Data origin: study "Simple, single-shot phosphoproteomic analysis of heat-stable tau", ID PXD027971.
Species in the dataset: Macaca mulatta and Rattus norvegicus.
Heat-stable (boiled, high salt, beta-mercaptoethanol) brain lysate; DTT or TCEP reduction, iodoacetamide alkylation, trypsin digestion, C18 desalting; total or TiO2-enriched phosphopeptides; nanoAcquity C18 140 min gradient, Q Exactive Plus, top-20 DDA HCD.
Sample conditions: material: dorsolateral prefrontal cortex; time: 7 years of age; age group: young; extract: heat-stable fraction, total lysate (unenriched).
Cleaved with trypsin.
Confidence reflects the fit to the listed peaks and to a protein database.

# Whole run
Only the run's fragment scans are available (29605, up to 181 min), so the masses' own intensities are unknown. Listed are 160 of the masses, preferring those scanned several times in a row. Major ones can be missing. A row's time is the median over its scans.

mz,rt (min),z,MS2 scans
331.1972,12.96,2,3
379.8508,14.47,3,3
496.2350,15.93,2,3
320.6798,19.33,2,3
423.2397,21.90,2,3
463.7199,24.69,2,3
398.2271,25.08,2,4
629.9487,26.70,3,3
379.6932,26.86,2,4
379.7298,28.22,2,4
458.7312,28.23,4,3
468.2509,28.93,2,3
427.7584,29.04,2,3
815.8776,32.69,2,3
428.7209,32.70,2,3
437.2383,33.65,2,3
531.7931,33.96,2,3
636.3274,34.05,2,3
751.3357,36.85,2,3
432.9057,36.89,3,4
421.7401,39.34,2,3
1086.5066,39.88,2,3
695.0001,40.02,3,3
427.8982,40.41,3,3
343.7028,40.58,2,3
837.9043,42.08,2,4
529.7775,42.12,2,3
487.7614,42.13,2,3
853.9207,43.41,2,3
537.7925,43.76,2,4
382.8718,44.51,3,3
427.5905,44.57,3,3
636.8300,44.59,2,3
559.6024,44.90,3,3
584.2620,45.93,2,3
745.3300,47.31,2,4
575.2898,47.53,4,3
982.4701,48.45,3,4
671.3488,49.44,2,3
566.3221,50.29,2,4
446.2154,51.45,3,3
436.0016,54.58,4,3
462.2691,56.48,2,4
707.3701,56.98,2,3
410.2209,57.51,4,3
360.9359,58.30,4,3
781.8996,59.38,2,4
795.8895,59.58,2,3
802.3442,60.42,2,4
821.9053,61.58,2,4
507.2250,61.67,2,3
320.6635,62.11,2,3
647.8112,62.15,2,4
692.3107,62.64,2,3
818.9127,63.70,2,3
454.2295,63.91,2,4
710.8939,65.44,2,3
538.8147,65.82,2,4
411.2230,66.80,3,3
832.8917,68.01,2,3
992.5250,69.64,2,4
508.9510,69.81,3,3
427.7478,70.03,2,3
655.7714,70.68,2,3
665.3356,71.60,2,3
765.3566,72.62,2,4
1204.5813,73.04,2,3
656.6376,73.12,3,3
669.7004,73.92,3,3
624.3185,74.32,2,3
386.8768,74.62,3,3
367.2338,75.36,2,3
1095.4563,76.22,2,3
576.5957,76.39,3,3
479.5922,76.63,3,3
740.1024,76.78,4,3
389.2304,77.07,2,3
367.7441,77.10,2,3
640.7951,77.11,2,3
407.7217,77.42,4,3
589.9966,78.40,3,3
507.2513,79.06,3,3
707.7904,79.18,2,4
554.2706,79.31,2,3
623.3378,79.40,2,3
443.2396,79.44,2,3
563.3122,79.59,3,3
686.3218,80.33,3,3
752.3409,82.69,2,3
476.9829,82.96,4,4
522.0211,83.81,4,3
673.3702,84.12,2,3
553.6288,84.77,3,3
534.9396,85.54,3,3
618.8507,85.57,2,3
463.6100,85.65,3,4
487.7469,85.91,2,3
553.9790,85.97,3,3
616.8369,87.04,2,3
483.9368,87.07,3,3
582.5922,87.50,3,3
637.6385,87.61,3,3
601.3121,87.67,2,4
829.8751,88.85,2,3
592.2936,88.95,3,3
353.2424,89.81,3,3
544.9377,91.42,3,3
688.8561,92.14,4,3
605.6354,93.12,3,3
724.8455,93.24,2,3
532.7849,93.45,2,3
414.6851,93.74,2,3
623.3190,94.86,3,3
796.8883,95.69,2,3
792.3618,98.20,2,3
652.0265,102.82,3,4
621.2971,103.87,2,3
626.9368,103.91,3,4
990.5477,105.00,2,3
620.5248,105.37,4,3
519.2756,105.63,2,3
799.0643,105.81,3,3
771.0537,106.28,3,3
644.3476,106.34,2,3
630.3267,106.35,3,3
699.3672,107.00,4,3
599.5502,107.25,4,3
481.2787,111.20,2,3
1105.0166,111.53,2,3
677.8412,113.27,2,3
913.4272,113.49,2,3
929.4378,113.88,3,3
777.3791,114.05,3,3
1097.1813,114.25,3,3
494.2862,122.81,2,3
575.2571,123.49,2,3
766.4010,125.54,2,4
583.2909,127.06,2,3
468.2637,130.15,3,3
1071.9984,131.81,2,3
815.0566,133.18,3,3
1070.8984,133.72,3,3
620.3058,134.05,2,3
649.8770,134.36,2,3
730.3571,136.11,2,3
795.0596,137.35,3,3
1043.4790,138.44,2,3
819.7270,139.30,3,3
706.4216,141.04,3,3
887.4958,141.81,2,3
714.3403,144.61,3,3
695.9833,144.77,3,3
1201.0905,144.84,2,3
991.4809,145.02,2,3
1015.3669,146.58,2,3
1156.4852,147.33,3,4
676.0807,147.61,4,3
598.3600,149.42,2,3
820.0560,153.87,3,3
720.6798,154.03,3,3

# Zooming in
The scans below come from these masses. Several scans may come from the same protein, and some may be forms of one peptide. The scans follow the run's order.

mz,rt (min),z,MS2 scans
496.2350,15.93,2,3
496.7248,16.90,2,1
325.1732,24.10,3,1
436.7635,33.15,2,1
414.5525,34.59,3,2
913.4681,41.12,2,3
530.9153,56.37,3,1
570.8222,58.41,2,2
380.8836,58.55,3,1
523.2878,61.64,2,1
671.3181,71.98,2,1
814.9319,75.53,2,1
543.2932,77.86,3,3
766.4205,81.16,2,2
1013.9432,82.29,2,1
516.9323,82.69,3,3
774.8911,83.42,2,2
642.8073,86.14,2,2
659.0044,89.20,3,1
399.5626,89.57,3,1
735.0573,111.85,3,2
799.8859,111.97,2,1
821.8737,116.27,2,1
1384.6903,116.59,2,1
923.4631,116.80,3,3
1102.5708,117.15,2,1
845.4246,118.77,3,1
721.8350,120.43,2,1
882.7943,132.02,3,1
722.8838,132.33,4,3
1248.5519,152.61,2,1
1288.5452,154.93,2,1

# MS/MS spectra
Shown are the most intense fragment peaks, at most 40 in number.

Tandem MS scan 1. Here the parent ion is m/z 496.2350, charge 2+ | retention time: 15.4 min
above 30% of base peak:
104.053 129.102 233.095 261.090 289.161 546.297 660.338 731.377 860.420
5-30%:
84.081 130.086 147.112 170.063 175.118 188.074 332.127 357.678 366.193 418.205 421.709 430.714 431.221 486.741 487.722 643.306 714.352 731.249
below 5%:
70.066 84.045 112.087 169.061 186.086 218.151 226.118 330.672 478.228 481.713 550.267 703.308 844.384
Assigned peaks: 175.118 [y1+ +R], 289.161 [y2+ +N], 418.205 [y3+ +E], 546.297 [y4+ +K], 660.338 [y5+ +N], 330.672 [y5++], 731.377 [y6+ +A], 366.193 [y6++], 860.420 [y7+ +E], 430.714 [y7++], 261.090 [b2+ +ME], 332.127 [b3+ +A], 703.308 [b6+ +NKE], 714.352 [y6-NH3+], 357.678 [y6-NH3++], 421.709 [y7-H2O++], 233.095 [a2+], 487.722 [p-NH3++], 186.086 [internal-AN], 84.045 [Imm-E-H2O], 84.081 [Imm-K-NH3], 104.053 [Imm-M], 112.087 [Imm-R-NH3]
Call: MEANKENR (confident, 99%)

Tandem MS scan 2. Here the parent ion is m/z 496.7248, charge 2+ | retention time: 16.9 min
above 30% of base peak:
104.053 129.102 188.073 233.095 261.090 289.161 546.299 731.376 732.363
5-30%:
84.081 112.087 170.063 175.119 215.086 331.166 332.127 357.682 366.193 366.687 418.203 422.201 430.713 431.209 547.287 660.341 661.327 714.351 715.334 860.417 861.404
Relative to scan 1, the neutral mass is about 0.98 Da heavier. Shared peaks include scan 1's b2+, b3+, y1+, y2+, y3+ and y4+. Shifted by that mass, divided by the ion's charge: that scan's y5+ to 661.327, y5++ to 331.166, y6+ to 732.363, y6++ to 366.687, y7+ to 861.404.
Assigned peaks: 175.119 [y1+ +R], 289.161 [y2+ +N], 418.203 [y3+ +E], 546.299 [y4+ +K], 661.327 [y5+ +N[Deamidated]], 331.166 [y5++], 732.363 [y6+ +A], 366.687 [y6++], 861.404 [y7+ +E], 431.209 [y7++], 261.090 [b2+ +ME], 332.127 [b3+ +A], 714.351 [y6-H2O+], 715.334 [y6-NH3+], 357.682 [y6-H2O++], 422.201 [y7-H2O++], 233.095 [a2+], 84.081 [Imm-K-NH3], 104.053 [Imm-M], 112.087 [Imm-R-NH3]
Call: MEAN[Deamidated]KENR (confident, 99%)

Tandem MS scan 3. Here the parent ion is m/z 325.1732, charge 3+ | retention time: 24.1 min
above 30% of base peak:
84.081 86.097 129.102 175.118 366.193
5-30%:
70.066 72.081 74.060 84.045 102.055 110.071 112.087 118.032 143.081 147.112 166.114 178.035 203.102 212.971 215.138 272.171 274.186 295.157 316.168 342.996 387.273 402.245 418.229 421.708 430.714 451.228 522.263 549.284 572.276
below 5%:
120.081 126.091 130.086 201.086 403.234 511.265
Assigned peaks: 175.118 [y1+ +R], 166.114 [y2++ +R], 295.157 [y4++ +EE], 366.193 [y6++ +AA], 430.714 [y7++ +E], 572.276 [y4-NH3+], 421.708 [y7-H2O++], 215.138 [a2+], 84.045 [Imm-E-H2O], 86.097 [Imm-L/I], 102.055 [Imm-E], 112.087 [Imm-R-NH3]
Call: LEAAEERR (confident, 99%)

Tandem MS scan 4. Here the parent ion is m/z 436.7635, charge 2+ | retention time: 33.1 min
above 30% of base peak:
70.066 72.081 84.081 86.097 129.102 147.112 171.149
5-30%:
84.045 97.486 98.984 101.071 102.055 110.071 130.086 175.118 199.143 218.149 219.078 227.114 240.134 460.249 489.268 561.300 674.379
Assigned peaks: 147.112 [y1+ +K], 460.249 [y4+ +QAN], 561.300 [y5+ +T], 674.379 [y6+ +L], 199.143 [b2+ +VV], 129.102 [y1-H2O+], 130.086 [y1-NH3+], 171.149 [a2+], 72.081 [Imm-V], 84.045 [Imm-Q-NH3], 84.081 [Imm-K-NH3], 86.097 [Imm-L/I], 101.071 [Imm-Q]
Call: VVLTQANK (probable, 85%); something else (unlikely, 15%)

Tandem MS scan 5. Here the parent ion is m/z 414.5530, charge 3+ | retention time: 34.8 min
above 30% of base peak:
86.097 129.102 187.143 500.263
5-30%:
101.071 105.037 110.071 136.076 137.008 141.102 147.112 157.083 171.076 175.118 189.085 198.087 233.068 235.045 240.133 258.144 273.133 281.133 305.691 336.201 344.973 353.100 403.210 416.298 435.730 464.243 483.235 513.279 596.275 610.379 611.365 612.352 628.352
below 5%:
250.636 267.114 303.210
Assigned peaks: 175.118 [y1+ +R], 403.210 [y3+ +PM], 500.263 [y4+ +P], 250.636 [y4++], 628.352 [y5+ +K], 435.730 [y8++ +GGQ], 464.243 [y9++ +G], 483.235 [y4-NH3+], 198.087 [b2-H2O+], 596.275 [b7-H2O+], 101.071 [a1+]
Call: QSVGGGQKPPMR (confident, 99%)

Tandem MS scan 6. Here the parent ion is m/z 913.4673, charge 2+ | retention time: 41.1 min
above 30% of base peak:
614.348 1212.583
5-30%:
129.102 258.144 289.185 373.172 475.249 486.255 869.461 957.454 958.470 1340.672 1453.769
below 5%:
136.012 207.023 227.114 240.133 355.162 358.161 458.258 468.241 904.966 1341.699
Assigned peaks: 289.185 [y3+ +AAK], 475.249 [y5+ +GE], 957.454 [y9+], 1212.583 [y12+ +PSA], 1340.672 [y13+ +K], 1453.769 [y14+ +L], 258.144 [b2+ +KE], 373.172 [b3+ +D], 486.255 [b4+ +L], 614.348 [b5+ +K], 869.461 [b8+ +PSA], 129.102 [y1-H2O+], 240.133 [b2-H2O+], 355.162 [b3-H2O+], 468.241 [b4-H2O+], 458.258 [a4+], 358.161 [internal-EDL]
Call: KEDLKPSAPQQEGEAAK (probable, 90%)

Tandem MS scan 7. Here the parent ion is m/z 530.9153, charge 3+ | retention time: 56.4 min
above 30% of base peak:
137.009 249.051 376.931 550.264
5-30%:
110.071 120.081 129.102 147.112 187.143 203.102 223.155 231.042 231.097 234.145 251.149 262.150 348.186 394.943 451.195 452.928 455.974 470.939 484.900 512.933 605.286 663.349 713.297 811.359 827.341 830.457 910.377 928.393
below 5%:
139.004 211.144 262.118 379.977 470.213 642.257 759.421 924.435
Assigned peaks: 147.112 [y1+ +K], 234.145 [y2+ +S], 348.186 [y3+ +N], 451.195 [y4+ +C], 550.264 [y5+ +V], 663.349 [y6+ +I], 262.118 [b2+ +FN], 470.213 [b4+ +AH], 642.257 [b6+ +GD], 713.297 [b7+ +A], 827.341 [b8+ +N], 928.393 [b9+ +T], 129.102 [y1-H2O+], 910.377 [b9-H2O+], 110.071 [Imm-H], 120.081 [Imm-F]
Call: FNAHGDANTIVCNSK (confident, 99%)

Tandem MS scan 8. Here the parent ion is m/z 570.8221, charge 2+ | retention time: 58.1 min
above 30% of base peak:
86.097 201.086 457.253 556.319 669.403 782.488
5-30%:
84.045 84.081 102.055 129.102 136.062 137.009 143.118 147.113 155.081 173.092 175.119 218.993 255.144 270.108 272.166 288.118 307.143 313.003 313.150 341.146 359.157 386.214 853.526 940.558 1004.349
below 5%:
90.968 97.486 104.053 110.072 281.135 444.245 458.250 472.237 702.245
Assigned peaks: 175.119 [y1+ +R], 386.214 [y3+ +NP], 457.253 [y4+ +A], 556.319 [y5+ +V], 669.403 [y6+ +I], 782.488 [y7+ +I], 853.526 [y8+ +A], 940.558 [y9+ +S], 201.086 [b2+ +AE], 288.118 [b3+ +S], 359.157 [b4+ +A], 472.237 [b5+ +I], 255.144 [y2-NH3+], 270.108 [b3-H2O+], 341.146 [b4-H2O+], 173.092 [a2+], 444.245 [a5+], 84.045 [Imm-E-H2O], 86.097 [Imm-L/I], 102.055 [Imm-E]
Call: AESAIIVANPR (confident, 99%)

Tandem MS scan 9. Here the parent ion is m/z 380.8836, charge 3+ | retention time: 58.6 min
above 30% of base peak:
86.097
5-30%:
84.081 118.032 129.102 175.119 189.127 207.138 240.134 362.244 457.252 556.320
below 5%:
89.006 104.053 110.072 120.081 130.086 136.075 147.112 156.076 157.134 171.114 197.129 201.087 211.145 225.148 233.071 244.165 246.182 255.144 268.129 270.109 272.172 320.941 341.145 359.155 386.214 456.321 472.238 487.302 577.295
The same neutral mass as scan 8, in a different charge state and at about the same time. The peaks in common include that scan's b2+, b4+, b5+, y1+, y3+, y4+ and y5+.
Assigned peaks: 175.119 [y1+ +R], 272.172 [y2+ +P], 386.214 [y3+ +N], 457.252 [y4+ +A], 556.320 [y5+ +V], 201.087 [b2+ +AE], 359.155 [b4+ +SA], 472.238 [b5+ +I], 255.144 [y2-NH3+], 270.109 [b3-H2O+], 341.145 [b4-H2O+], 171.114 [internal-VA], 86.097 [Imm-L/I]
Call: AESAIIVANPR (confident, 99%)

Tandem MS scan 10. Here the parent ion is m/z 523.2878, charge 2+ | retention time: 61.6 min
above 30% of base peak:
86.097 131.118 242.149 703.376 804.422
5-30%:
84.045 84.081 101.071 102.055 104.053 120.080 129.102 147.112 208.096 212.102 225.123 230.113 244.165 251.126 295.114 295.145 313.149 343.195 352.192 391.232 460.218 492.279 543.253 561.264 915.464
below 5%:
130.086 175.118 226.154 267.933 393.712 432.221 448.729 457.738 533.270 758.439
Assigned peaks: 147.112 [y1+ +K], 244.165 [y2+ +P], 391.232 [y3+ +F], 492.279 [y4+ +T], 703.376 [y6+ +PN], 352.192 [y6++], 804.422 [y7+ +T], 242.149 [b2+ +LQ], 343.195 [b3+ +T], 129.102 [y1-H2O+], 130.086 [y1-NH3+], 226.154 [y2-H2O+], 393.712 [y7-H2O++], 457.738 [y8-H2O++], 225.123 [b2-NH3+], 212.102 [internal-PN], 230.113 [internal-QT], 313.149 [internal-TPN], 460.218 [internal-PNTF], 84.045 [Imm-Q-NH3], 84.081 [Imm-K-NH3], 86.097 [Imm-L/I], 101.071 [Imm-Q], 120.080 [Imm-F]
Call: LQTPNTFPK (confident, 99%)

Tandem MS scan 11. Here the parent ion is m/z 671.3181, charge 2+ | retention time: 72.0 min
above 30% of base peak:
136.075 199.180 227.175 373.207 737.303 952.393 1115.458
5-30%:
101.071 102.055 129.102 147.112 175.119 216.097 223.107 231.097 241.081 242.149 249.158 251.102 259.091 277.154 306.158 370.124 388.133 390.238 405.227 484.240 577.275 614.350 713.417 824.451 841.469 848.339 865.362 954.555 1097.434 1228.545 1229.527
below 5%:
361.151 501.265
Assigned peaks: 175.119 [y1+ +R], 306.158 [y2+ +M], 405.227 [y3+ +V], 577.275 [y5+ +GD], 737.303 [y6+ +C[Carbamidomethyl]], 865.362 [y7+ +Q], 952.393 [y8+ +S], 1115.458 [y9+ +Y], 1228.545 [y10+ +L], 227.175 [b2+ +IL], 390.238 [b3+ +Y], 848.339 [y7-NH3+], 199.180 [a2+], 216.097 [internal-SQ], 223.107 [internal-YS-CO], 249.158 [internal-LY-CO], 251.102 [internal-YS], 277.154 [internal-LY], 101.071 [Imm-Q], 136.075 [Imm-Y]
Call: ILYSQC[Carbamidomethyl]GDVMR (confident, 99%)

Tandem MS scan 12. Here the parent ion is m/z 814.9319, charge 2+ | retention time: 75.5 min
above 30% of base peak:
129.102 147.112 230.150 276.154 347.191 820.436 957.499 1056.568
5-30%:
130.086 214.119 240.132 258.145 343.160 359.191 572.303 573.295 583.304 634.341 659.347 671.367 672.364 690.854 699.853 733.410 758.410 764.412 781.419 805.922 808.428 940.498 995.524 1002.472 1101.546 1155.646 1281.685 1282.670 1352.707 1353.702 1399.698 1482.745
Assigned peaks: 147.112 [y1+ +K], 276.154 [y2+ +E], 347.191 [y3+ +A], 634.341 [y6+ +TSV], 733.410 [y7+ +V], 820.436 [y8+ +S], 957.499 [y9+ +H], 1056.568 [y10+ +V], 1155.646 [y11+ +V], 1399.698 [y13+ +EN[Deamidated]], 764.412 [y14++ +K], 230.150 [b2+ +TK], 359.191 [b3+ +E], 573.295 [b5+ +N[Deamidated]V], 672.364 [b6+ +V], 995.524 [b9+ +HSV], 1282.670 [b12+ +TSV], 1353.702 [b13+ +A], 1482.745 [b14+ +E], 129.102 [y1-H2O+], 130.086 [y1-NH3+], 258.145 [y2-H2O+], 583.304 [b11-H2O++], 805.922 [p-H2O++]
Call: TKEN[Deamidated]VVHSVTSVAEK (likely, 75%); TKENVVHSVTSVAEK selected as M+1 (unlikely, 15%)
The 1 Da shift has two readings: isotope or deamidation.

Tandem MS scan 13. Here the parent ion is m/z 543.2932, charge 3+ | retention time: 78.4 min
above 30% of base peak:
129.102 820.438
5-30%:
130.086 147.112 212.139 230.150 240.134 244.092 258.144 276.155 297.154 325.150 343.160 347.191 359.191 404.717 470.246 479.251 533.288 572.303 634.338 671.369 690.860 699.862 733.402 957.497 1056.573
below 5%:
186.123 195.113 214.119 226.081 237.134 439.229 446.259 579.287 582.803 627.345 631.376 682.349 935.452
Assigned peaks: 147.112 [y1+ +K], 276.155 [y2+ +E], 347.191 [y3+ +A], 446.259 [y4+ +V], 533.288 [y5+ +S], 634.338 [y6+ +T], 733.402 [y7+ +V], 820.438 [y8+ +S], 957.497 [y9+ +H], 479.251 [y9++], 1056.573 [y10+ +V], 699.862 [y13++ +ENV], 230.150 [b2+ +TK], 359.191 [b3+ +E], 572.303 [b5+ +NV], 671.369 [b6+ +V], 404.717 [b7++ +H], 129.102 [y1-H2O+], 130.086 [y1-NH3+], 258.144 [y2-H2O+], 470.246 [y9-H2O++], 690.860 [y13-H2O++], 212.139 [b2-H2O+], 439.229 [b8-H2O++], 582.803 [b11-H2O++], 186.123 [internal-NV-CO], 214.119 [internal-NV], 226.081 [internal-EN-H2O], 237.134 [internal-VH], 244.092 [internal-EN], 325.150 [internal-ENV-H2O], 343.160 [internal-ENV]
Call: TKENVVHSVTSVAEK (confident, 99%)

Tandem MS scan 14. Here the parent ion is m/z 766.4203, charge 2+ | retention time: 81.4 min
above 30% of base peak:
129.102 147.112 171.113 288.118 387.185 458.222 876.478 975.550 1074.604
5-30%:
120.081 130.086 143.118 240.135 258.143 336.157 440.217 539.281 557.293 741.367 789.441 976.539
Assigned peaks: 147.112 [y1+ +K], 789.441 [y8+], 876.478 [y9+ +S], 975.550 [y10+ +V], 1074.604 [y11+ +V], 171.113 [b2+ +AV], 258.143 [b3+ +S], 387.185 [b4+ +E], 458.222 [b5+ +A], 557.293 [b6+ +V], 129.102 [y1-H2O+], 130.086 [y1-NH3+], 240.135 [b3-H2O+], 440.217 [b5-H2O+], 539.281 [b6-H2O+], 143.118 [a2+], 288.118 [internal-SEA]
Call: AVSEAVVSSVNTVAAK (confident, 99%)

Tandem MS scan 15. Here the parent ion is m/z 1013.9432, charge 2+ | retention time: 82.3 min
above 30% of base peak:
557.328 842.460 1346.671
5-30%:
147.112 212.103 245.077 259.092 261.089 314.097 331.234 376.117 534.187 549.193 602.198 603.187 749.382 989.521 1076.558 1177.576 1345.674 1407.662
Assigned peaks: 147.112 [y1+ +K], 331.234 [y3+ +AI], 557.328 [y5+ +PE], 842.460 [y8+ +PST], 989.521 [y9+ +F], 1076.558 [y10+ +S], 1407.662 [y13+ +DDT], 314.097 [b3-H2O+], 602.198 [b6-H2O+], 603.187 [b6-NH3+]
Call: DSESSNDDTSFPSTPEAIK (probable, 90%)

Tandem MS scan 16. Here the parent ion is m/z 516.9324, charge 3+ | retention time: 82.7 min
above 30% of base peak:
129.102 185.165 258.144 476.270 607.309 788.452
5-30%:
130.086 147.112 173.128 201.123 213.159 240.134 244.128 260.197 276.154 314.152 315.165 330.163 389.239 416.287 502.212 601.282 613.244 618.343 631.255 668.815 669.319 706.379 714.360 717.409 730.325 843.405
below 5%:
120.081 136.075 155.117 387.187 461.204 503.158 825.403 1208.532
Assigned peaks: 147.112 [y1+ +K], 276.154 [y2+ +E], 389.239 [y3+ +L], 476.270 [y4+ +S], 607.309 [y5+ +M], 706.379 [y6+ +V], 1208.532 [y10+], 668.815 [y11++ +K], 213.159 [b2+ +LV], 714.360 [b6+], 843.405 [b7+ +E], 129.102 [y1-H2O+], 130.086 [y1-NH3+], 258.144 [y2-H2O+], 825.403 [b7-H2O+], 185.165 [a2+], 173.128 [internal-SL-CO], 201.123 [internal-SL], 330.163 [internal-SLE], 387.187 [internal-KEE], 461.204 [internal-MSLE], 502.212 [internal-KEED], 503.158 [internal-EEDE], 669.319 [y11++ iso1]
Call: LVKEEDEVMSLEK (confident, 99%)

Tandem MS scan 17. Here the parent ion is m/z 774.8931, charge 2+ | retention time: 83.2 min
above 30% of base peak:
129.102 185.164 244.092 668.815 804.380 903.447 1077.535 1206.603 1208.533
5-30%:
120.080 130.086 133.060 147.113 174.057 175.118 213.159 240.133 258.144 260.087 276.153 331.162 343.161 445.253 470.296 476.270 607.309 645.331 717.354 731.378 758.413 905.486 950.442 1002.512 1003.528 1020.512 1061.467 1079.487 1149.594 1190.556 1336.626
Same neutral mass as scan 16, at another charge and at about the same time. Shared peaks include scan 16's b2+, y1+, y2+, y4+, y5+, y10+ and y11++.
Assigned peaks: 147.113 [y1+ +K], 276.153 [y2+ +E], 476.270 [y4+ +SL], 607.309 [y5+ +M], 950.442 [y8+ +DEV], 1079.487 [y9+ +E], 1208.533 [y10+ +E], 1336.626 [y11+ +K], 668.815 [y11++], 213.159 [b2+ +LV], 470.296 [b4+ +KE], 129.102 [y1-H2O+], 130.086 [y1-NH3+], 258.144 [y2-H2O+], 1061.467 [y9-H2O+], 185.164 [a2+]
Call: LVKEEDEVMSLEK (confident, 99%)
Probably mixed in: ADTGEGDFLAEGGGVR, charge 2, m/z 775.86; its peaks: 175.118 [y1+], 445.253 [y5+], 645.331 [y7+], 758.413 [y8+], 905.486 [y9+], 1020.512 [y10+], 1077.535 [y11+]

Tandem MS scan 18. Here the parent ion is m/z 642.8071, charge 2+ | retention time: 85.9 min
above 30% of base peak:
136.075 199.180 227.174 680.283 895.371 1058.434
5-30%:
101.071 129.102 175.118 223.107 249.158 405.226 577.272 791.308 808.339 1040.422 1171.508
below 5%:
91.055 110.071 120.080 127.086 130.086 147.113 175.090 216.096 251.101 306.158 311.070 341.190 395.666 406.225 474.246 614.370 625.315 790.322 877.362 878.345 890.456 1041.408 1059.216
Relative to scan 11, this peptide measures about 57.02 Da lighter. The peaks in common include scan 11's b2+, y1+, y2+, y3+ and y5+. Moved by the same mass: scan 11's y6+ to 680.283, y7+ to 808.339, y8+ to 895.371, y9+ to 1058.434, y10+ to 1171.508.
Assigned peaks: 175.118 [y1+ +R], 306.158 [y2+ +M], 405.226 [y3+ +V], 577.272 [y5+ +GD], 680.283 [y6+ +C], 808.339 [y7+ +Q], 895.371 [y8+ +S], 1058.434 [y9+ +Y], 1171.508 [y10+ +L], 227.174 [b2+ +IL], 791.308 [y7-NH3+], 395.666 [y7-H2O++], 877.362 [y8-H2O+], 878.345 [y8-NH3+], 1040.422 [y9-H2O+], 1041.408 [y9-NH3+], 199.180 [a2+], 216.096 [internal-SQ], 223.107 [internal-YS-CO], 251.101 [internal-YS], 101.071 [Imm-Q], 136.075 [Imm-Y]
Call: ILYSQCGDVMR (confident, 99%)

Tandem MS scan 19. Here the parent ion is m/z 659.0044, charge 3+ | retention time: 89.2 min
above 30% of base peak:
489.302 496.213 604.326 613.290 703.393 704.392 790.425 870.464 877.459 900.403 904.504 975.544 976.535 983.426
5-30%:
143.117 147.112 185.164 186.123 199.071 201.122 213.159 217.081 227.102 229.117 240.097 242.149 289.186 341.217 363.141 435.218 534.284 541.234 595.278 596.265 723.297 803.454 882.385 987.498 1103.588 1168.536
Assigned peaks: 147.112 [y1+ +K], 289.186 [y3+ +AA], 489.302 [y5+ +TV], 604.326 [y6+ +N[Deamidated]], 703.393 [y7+ +V], 790.425 [y8+ +S], 877.459 [y9+ +S], 976.535 [y10+ +V], 613.290 [b6+], 900.403 [b9+ +SEA], 201.122 [y2-NH3+], 240.097 [b2-H2O+], 496.213 [b5-H2O+], 595.278 [b6-H2O+], 596.265 [b6-NH3+], 882.385 [b9-H2O+], 1168.536 [b12-NH3+], 199.071 [internal-SE-H2O], 217.081 [internal-SE], 242.149 [internal-VAA]
Call: EQANAVSEAVVSSVN[Deamidated]TVAAK (confident, 99%)

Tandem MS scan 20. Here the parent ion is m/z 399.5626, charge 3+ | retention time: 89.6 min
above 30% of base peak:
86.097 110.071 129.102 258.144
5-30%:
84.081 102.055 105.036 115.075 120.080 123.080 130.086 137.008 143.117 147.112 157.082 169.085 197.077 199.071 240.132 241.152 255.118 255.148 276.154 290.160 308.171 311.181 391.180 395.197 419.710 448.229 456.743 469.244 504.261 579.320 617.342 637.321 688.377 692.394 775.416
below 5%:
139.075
Assigned peaks: 147.112 [y1+ +K], 276.154 [y2+ +E], 391.180 [y3+ +D], 504.261 [y4+ +L], 617.342 [y5+ +L], 688.377 [y6+ +A], 775.416 [y7+ +S], 456.743 [y8++ +H], 579.320 [b6+], 290.160 [b6++], 692.394 [b7+ +L], 129.102 [y1-H2O+], 130.086 [y1-NH3+], 258.144 [y2-H2O+], 448.229 [y8-NH3++], 143.117 [a2+], 308.171 [internal-GIH], 84.081 [Imm-K-NH3], 86.097 [Imm-L/I], 102.055 [Imm-E], 110.071 [Imm-H]
Call: LGIHSALLDEK selected as M+1 (probable, 90%); RKSHEAEVLK (unlikely, 5%)
Another sequence also explains some of the peaks.

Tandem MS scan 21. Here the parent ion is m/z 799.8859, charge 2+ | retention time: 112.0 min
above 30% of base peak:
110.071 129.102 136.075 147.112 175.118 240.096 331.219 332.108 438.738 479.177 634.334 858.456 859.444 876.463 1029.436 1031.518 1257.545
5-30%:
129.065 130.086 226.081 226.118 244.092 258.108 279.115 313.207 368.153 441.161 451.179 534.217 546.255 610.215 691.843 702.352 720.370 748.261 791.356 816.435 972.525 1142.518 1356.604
Assigned peaks: 175.118 [y1+ +R], 331.219 [y2+ +R], 876.463 [y7+], 438.738 [y7++], 634.334 [y10++ +FML], 691.843 [y11++ +D], 332.108 [b3+ +SED], 479.177 [b4+ +F], 610.215 [b5+ +M], 313.207 [y2-H2O+], 858.456 [y7-H2O+], 859.444 [y7-NH3+], 972.525 [y8-NH3+], 451.179 [a4+], 279.115 [internal-FM], 546.255 [internal-PAYVD], 702.352 [internal-PAYVDR], 136.075 [Imm-Y]
Call: SEDFMLPAYVDRR (confident, 99%)

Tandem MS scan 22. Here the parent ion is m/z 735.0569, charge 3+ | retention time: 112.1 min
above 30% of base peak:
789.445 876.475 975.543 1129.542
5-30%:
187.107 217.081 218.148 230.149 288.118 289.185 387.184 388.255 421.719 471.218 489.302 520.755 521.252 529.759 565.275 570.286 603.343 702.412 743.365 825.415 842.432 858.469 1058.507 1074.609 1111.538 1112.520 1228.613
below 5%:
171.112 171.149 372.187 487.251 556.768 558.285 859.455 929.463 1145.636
Compared with scan 14, the neutral mass is about 671.32 Da heavier. Recurring here: scan 14's y8+, y9+, y10+ and y11+. Shifted by that mass: scan 14's b2+ to 842.432 (b8+ here), b3+ to 929.463 (b9+ here), b4+ to 1058.507 (b10+ here), b5+ to 1129.542 (b11+ here), b6+ to 1228.613 (b12+ here).
Assigned peaks: 218.148 [y2+ +AK], 289.185 [y3+ +A], 388.255 [y4+ +V], 489.302 [y5+ +T], 603.343 [y6+ +N], 702.412 [y7+ +V], 789.445 [y8+ +S], 876.475 [y9+ +S], 975.543 [y10+ +V], 1074.609 [y11+ +V], 230.149 [b2+ +TK], 487.251 [b4+ +EQ], 558.285 [b5+ +A], 743.365 [b7+ +NA], 372.187 [b7++], 842.432 [b8+ +V], 421.719 [b8++], 929.463 [b9+ +S], 1058.507 [b10+ +E], 529.759 [b10++], 1129.542 [b11+ +A], 565.275 [b11++], 1228.613 [b12+ +V], 858.469 [y9-H2O+], 859.455 [y9-NH3+], 825.415 [b8-NH3+], 520.755 [b10-H2O++], 1111.538 [b11-H2O+], 1112.520 [b11-NH3+], 556.768 [b11-NH3++], 171.112 [internal-AV], 187.107 [internal-VS], 217.081 [internal-SE], 288.118 [internal-SEA], 387.184 [internal-AVSE], 521.252 [b10-H2O++ iso1]
Call: TKEQANAVSEAVVSSVNTVAAK (confident, 99%)

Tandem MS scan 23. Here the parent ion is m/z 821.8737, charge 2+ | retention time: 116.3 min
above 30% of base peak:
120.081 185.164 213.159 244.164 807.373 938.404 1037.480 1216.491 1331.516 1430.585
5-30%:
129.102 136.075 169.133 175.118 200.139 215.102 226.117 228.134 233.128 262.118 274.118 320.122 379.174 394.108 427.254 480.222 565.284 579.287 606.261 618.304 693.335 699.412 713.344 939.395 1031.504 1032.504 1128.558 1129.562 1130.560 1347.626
Assigned peaks: nothing assigned
Call: unassigned

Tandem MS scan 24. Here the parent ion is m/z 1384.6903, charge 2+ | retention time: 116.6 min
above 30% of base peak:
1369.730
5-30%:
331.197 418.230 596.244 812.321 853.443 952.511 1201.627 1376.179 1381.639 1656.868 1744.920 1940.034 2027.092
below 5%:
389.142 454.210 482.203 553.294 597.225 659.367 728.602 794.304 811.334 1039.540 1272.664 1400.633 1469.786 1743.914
Assigned peaks: 331.197 [y3+ +PSK], 418.230 [y4+ +S], 659.367 [y7+ +AAV], 1201.627 [y13+], 1272.664 [y14+ +A], 1369.730 [y15+ +P], 1656.868 [y18+ +STV], 1743.914 [y19+ +S], 1940.034 [y21+ +PV], 2027.092 [y22+ +S], 482.203 [b4-NH3+], 596.244 [b5-H2O+], 597.225 [b5-NH3+], 811.334 [b7-H2O+], 812.321 [b7-NH3+], 1381.639 [b13-H2O+], 1376.179 [p-NH3++], 389.142 [internal-SWD], 553.294 [internal-PAPSSL]
Call: QPSWDQSPVSSTVPAPSSLSAAAVSPSK (probable, 90%)

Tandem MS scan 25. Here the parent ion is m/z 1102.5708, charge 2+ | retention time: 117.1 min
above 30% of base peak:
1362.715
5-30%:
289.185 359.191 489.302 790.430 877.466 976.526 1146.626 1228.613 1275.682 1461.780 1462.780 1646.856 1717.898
Relative to scan 22, the neutral mass is about 0.98 Da heavier. The peaks in common include that scan's b12+, y3+ and y5+. Shifted by that mass: scan 22's y8+ to 790.430, y9+ to 877.466, y10+ to 976.526.
Assigned peaks: 289.185 [y3+ +AAK], 489.302 [y5+ +TV], 790.430 [y8+ +SVN[Deamidated]], 877.466 [y9+ +S], 976.526 [y10+ +V], 1146.626 [y12+ +AV], 1275.682 [y13+ +E], 1362.715 [y14+ +S], 1461.780 [y15+ +V], 1646.856 [y17+ +NA], 1717.898 [y18+ +A], 359.191 [b3+ +TKE], 1228.613 [b12+], 1462.780 [y15+ iso1]
Call: TKEQANAVSEAVVSSVN[Deamidated]TVAAK (confident, 98%)

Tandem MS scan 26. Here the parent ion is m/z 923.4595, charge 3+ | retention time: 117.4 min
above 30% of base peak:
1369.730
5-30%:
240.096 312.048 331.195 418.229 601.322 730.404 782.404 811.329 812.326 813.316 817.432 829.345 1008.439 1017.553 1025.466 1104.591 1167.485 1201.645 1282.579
Same neutral mass as scan 24, in a different charge state. The peaks in common include that scan's y3+, y4+, y13+ and y15+.
Assigned peaks: 331.195 [y3+ +PSK], 418.229 [y4+ +S], 730.404 [y8+], 817.432 [y9+ +S], 1017.553 [y11+ +SL], 1104.591 [y12+ +S], 1201.645 [y13+ +P], 601.322 [y13++], 1369.730 [y15+ +PA], 829.345 [b7+], 1025.466 [b9+ +PV], 811.329 [b7-H2O+], 812.326 [b7-NH3+], 1008.439 [b9-NH3+], 1282.579 [b12-H2O+]
Call: QPSWDQSPVSSTVPAPSSLSAAAVSPSK (probable, 90%)

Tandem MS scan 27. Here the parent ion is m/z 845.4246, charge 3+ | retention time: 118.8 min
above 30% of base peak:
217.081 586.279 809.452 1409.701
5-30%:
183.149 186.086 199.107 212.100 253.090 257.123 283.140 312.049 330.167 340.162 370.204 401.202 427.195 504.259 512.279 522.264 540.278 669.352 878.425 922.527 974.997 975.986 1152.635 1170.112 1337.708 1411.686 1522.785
Assigned peaks: 809.452 [y7+], 922.527 [y8+ +L], 1152.635 [y10+ +TE], 1409.701 [y12+ +PC[Carbamidomethyl]], 1522.785 [y13+ +L], 974.997 [y19++], 217.081 [b2+ +SE], 330.167 [b3+ +I], 401.202 [b4+ +A], 586.279 [b6+ +NA], 186.086 [internal-AN], 253.090 [internal-HD], 257.123 [internal-ANA], 283.140 [internal-NAP], 340.162 [internal-NAPG], 370.204 [internal-IANA], 427.195 [internal-PGGAGS]
Call: SEIANAPGGAGSLPC[Carbamidomethyl]TELPHDLSLK (probable, 90%)

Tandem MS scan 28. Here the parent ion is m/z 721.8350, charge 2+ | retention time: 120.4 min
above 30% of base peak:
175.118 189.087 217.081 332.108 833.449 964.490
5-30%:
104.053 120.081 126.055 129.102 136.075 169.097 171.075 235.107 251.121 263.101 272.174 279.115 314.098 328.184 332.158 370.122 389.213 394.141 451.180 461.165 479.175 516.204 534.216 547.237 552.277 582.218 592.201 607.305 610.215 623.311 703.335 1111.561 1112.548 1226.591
Compared with scan 21, this peptide measures about 156.10 Da lighter. Recurring here: that scan's b3+, b4+, b5+ and y1+.
Assigned peaks: 175.118 [y1+ +R], 389.213 [y3+ +VD], 552.277 [y4+ +Y], 623.311 [y5+ +A], 833.449 [y7+ +LP], 964.490 [y8+ +M], 1111.561 [y9+ +F], 1226.591 [y10+ +D], 217.081 [b2+ +SE], 332.108 [b3+ +D], 479.175 [b4+ +F], 610.215 [b5+ +M], 703.335 [y6-NH3+], 314.098 [b3-H2O+], 461.165 [b4-H2O+], 592.201 [b5-H2O+], 189.087 [a2+], 451.180 [a4+], 582.218 [a5+], 169.097 [internal-PA], 235.107 [internal-AY], 251.121 [internal-FM-CO], 263.101 [internal-DF], 279.115 [internal-FM], 332.158 [internal-PAY], 394.141 [internal-DFM], 104.053 [Imm-M], 120.081 [Imm-F], 136.075 [Imm-Y]
Call: SEDFMLPAYVDR (confident, 99%)

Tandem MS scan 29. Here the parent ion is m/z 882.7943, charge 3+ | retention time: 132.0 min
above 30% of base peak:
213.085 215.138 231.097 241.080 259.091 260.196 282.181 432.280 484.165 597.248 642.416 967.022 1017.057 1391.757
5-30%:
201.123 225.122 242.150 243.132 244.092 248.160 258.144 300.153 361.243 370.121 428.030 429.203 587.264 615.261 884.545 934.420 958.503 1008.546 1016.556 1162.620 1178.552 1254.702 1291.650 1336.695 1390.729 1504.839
Assigned peaks: 248.160 [y2+ +TK], 361.243 [y3+ +L], 432.280 [y4+ +A], 642.416 [y6+ +PI], 884.545 [y8+ +EL], 1254.702 [y11+ +NQQ], 1391.757 [y12+ +H], 1504.839 [y13+ +L], 967.022 [y17++], 1016.556 [y18++ +V], 259.091 [b2+ +EE], 615.261 [b5+ +ENL], 958.503 [y17-NH3++], 241.080 [b2-H2O+], 370.121 [b3-H2O+], 484.165 [b4-H2O+], 597.248 [b5-H2O+], 231.097 [a2+], 587.264 [a5+], 215.138 [internal-LT], 225.122 [internal-EL-H2O], 243.132 [internal-EL], 244.092 [internal-EN], 282.181 [internal-PIA]
Call: EEENLVSNNILHNQQELPIALTK (confident, 99%)

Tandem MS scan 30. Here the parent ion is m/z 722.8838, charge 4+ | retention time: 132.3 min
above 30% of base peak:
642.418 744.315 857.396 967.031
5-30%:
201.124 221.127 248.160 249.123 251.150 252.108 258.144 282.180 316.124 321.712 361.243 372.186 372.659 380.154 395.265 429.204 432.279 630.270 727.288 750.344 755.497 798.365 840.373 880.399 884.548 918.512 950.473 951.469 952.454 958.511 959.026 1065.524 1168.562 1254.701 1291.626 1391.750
Compared with scan 29, the neutral mass is about 242.15 Da heavier. Shared peaks include that scan's y2+, y3+, y4+, y6+, y8+, y11+, y12+ and y17++. Moved by the same mass: scan 29's b5+ to 857.396 (b7+ here).
Assigned peaks: 248.160 [y2+ +TK], 361.243 [y3+ +L], 432.279 [y4+ +A], 642.418 [y6+ +PI], 321.712 [y6++], 755.497 [y7+ +L], 884.548 [y8+ +E], 1254.701 [y11+ +NQQ], 1391.750 [y12+ +H], 967.031 [y17++], 372.186 [b3+ +NKE], 630.270 [b5+ +EE], 744.315 [b6+ +N], 372.659 [b6++], 857.396 [b7+ +L], 429.204 [b7++], 958.511 [y17-NH3++], 727.288 [b6-NH3+], 840.373 [b7-NH3+], 251.150 [internal-LH], 252.108 [internal-HN], 258.144 [internal-KE], 282.180 [internal-PIA], 316.124 [internal-SNN], 395.265 [internal-LPIA]
Call: NKEEENLVSNNILHNQQELPIALTK (confident, 99%)

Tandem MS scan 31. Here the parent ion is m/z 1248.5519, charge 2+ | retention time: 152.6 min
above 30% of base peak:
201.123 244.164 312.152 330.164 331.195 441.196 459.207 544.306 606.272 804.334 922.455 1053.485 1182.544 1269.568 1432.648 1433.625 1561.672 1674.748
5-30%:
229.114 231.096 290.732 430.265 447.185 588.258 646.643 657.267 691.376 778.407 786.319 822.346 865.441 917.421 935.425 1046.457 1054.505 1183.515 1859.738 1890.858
Assigned peaks: 244.164 [y2+ +PK], 331.195 [y3+ +S], 430.265 [y4+ +V], 544.306 [y5+ +N], 691.376 [y6+ +F], 778.407 [y7+ +S], 865.441 [y8+ +S], 922.455 [y9+ +G], 1053.485 [y10+ +M], 1182.544 [y11+ +E], 1269.568 [y12+ +S], 1432.648 [y13+ +Y], 1561.672 [y14+ +E], 1674.748 [y15+ +L], 1890.858 [y17+ +SE], 229.114 [b2+ +DL], 330.164 [b3+ +T], 459.207 [b4+ +E], 606.272 [b5+ +F], 822.346 [b7+ +SE], 935.425 [b8+ +L], 312.152 [b3-H2O+], 441.196 [b4-H2O+], 588.258 [b5-H2O+], 804.334 [b7-H2O+], 917.421 [b8-H2O+], 1046.457 [b9-H2O+], 201.123 [a2+], 231.096 [internal-TE]
Call: DLTEFSELEYSEMGSSFNVSPK (probable, 90%)

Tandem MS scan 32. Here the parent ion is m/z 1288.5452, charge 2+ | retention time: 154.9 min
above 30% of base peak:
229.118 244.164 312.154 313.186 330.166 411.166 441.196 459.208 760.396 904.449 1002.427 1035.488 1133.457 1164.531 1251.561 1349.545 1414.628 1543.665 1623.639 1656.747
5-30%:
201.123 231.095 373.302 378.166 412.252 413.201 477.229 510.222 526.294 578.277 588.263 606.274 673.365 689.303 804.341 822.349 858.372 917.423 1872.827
Relative to scan 31, this peptide measures about 79.99 Da heavier. Recurring here: that scan's b2+, b3+, b4+, b5+, b7+ and y2+. Moved by the same mass: scan 31's y9+ to 1002.427, y10+ to 1133.457, y12+ to 1349.545.
Assigned peaks: 244.164 [y2+ +PK], 411.166 [y3+ +S[Phospho]], 858.372 [y7+], 1002.427 [y9+ +GS], 1133.457 [y10+ +M], 1349.545 [y12+ +SE], 229.118 [b2+ +DL], 330.166 [b3+ +T], 459.208 [b4+ +E], 606.274 [b5+ +F], 822.349 [b7+ +SE], 313.186 [y3-H3PO4+], 412.252 [y4-H3PO4+], 526.294 [y5-H3PO4+], 673.365 [y6-H3PO4+], 760.396 [y7-H3PO4+], 904.449 [y9-H3PO4+], 1035.488 [y10-H3PO4+], 1164.531 [y11-H3PO4+], 1251.561 [y12-H3PO4+], 1414.628 [y13-H3PO4+], 1543.665 [y14-H3PO4+], 1623.639 [y14-H2O+], 1656.747 [y15-H3PO4+], 1872.827 [y17-H3PO4+], 312.154 [b3-H2O+], 441.196 [b4-H2O+], 588.263 [b5-H2O+], 804.341 [b7-H2O+], 917.423 [b8-H2O+], 201.123 [a2+], 578.277 [a5+], 231.095 [internal-TE], 378.166 [internal-TEF]
Call: DLTEFSELEYSEMGSSFNVS[Phospho]PK (confident, 99%)

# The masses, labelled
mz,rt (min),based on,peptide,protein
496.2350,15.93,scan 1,MEANKENR,Stmn1
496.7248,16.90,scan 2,MEAN[Deamidated]KENR,Stmn1
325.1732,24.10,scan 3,LEAAEERR,Stmn1 (or a close relative)
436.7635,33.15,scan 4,VVLTQANK,SEC31A
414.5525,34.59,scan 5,QSVGGGQKPPMR,NOLC1
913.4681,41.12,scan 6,KEDLKPSAPQQEGEAAK,Gamma-synuclein (A0A8J8XDQ0)
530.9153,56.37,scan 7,FNAHGDANTIVCNSK,LGALS1
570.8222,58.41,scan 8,AESAIIVANPR,RTN4
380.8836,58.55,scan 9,AESAIIVANPR,RTN4
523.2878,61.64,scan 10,LQTPNTFPK,NOLC1
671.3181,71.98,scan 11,ILYSQC[Carbamidomethyl]GDVMR,MYL6B
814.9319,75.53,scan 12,TKEN[Deamidated]VVHSVTSVAEK (uncertain),Gamma-synuclein (A0A8J8XDQ0)
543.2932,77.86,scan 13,TKENVVHSVTSVAEK,Gamma-synuclein (A0A8J8XDQ0)
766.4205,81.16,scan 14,AVSEAVVSSVNTVAAK,Gamma-synuclein (A0A8J8XDQ0)
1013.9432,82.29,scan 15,DSESSNDDTSFPSTPEAIK,RTN4
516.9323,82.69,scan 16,LVKEEDEVMSLEK,RTN4
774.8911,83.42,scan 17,LVKEEDEVMSLEK,RTN4
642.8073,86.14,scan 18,ILYSQCGDVMR,MYL6B
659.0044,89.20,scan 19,EQANAVSEAVVSSVN[Deamidated]TVAAK,Gamma-synuclein (A0A8J8XDQ0)
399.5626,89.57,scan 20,LGIHSALLDEK selected as M+1,GLRX5
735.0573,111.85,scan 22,TKEQANAVSEAVVSSVNTVAAK,Gamma-synuclein (A0A8J8XDQ0)
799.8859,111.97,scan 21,SEDFMLPAYVDRR,COX4I1
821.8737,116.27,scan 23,unknown,-
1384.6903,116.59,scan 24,QPSWDQSPVSSTVPAPSSLSAAAVSPSK,a variant or close relative of RTN4
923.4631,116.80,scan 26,QPSWDQSPVSSTVPAPSSLSAAAVSPSK,a variant or close relative of RTN4
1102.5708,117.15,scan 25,TKEQANAVSEAVVSSVN[Deamidated]TVAAK,Gamma-synuclein (A0A8J8XDQ0)
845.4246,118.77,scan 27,SEIANAPGGAGSLPC[Carbamidomethyl]TELPHDLSLK,RTN4
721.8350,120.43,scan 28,SEDFMLPAYVDR,COX4I1
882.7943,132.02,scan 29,EEENLVSNNILHNQQELPIALTK,RTN4
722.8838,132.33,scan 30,NKEEENLVSNNILHNQQELPIALTK,RTN4
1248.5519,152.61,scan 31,DLTEFSELEYSEMGSSFNVSPK,RTN4
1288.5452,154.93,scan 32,DLTEFSELEYSEMGSSFNVS[Phospho]PK,RTN4

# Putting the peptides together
- Scans 1, 2 and 3: 2 peptides of Stathmin (Stmn1, P13668, Rattus norvegicus). These scans cover residues 54-61 and 105-112 of its 149 residues. 1 of the peptides could also come from a close relative.
- Scans 5 and 10: 2 peptides of Nucleolar and coiled-body phosphoprotein 1 (NOLC1, H9G1U0). These scans cover residues 410-421 and 610-618 of its 704 residues.
- Scans 6, 12, 13, 14, 19, 22 and 25: 5 peptides of Gamma-synuclein (EGK_19662, A0A8J8XDQ0). These scans cover residues 44-80 and 97-113 of its 127 residues.
- Scans 8, 9, 15, 16, 17, 24, 26, 27, 29, 30, 31 and 32: 8 peptides of Reticulon (RTN4, F6UZQ6) or of its close relatives.
- Scans 21 and 28: 2 peptides of Cytochrome c oxidase subunit 4 (COX4I1, F7HCZ5). These scans cover residues 30-42 of its 169 residues.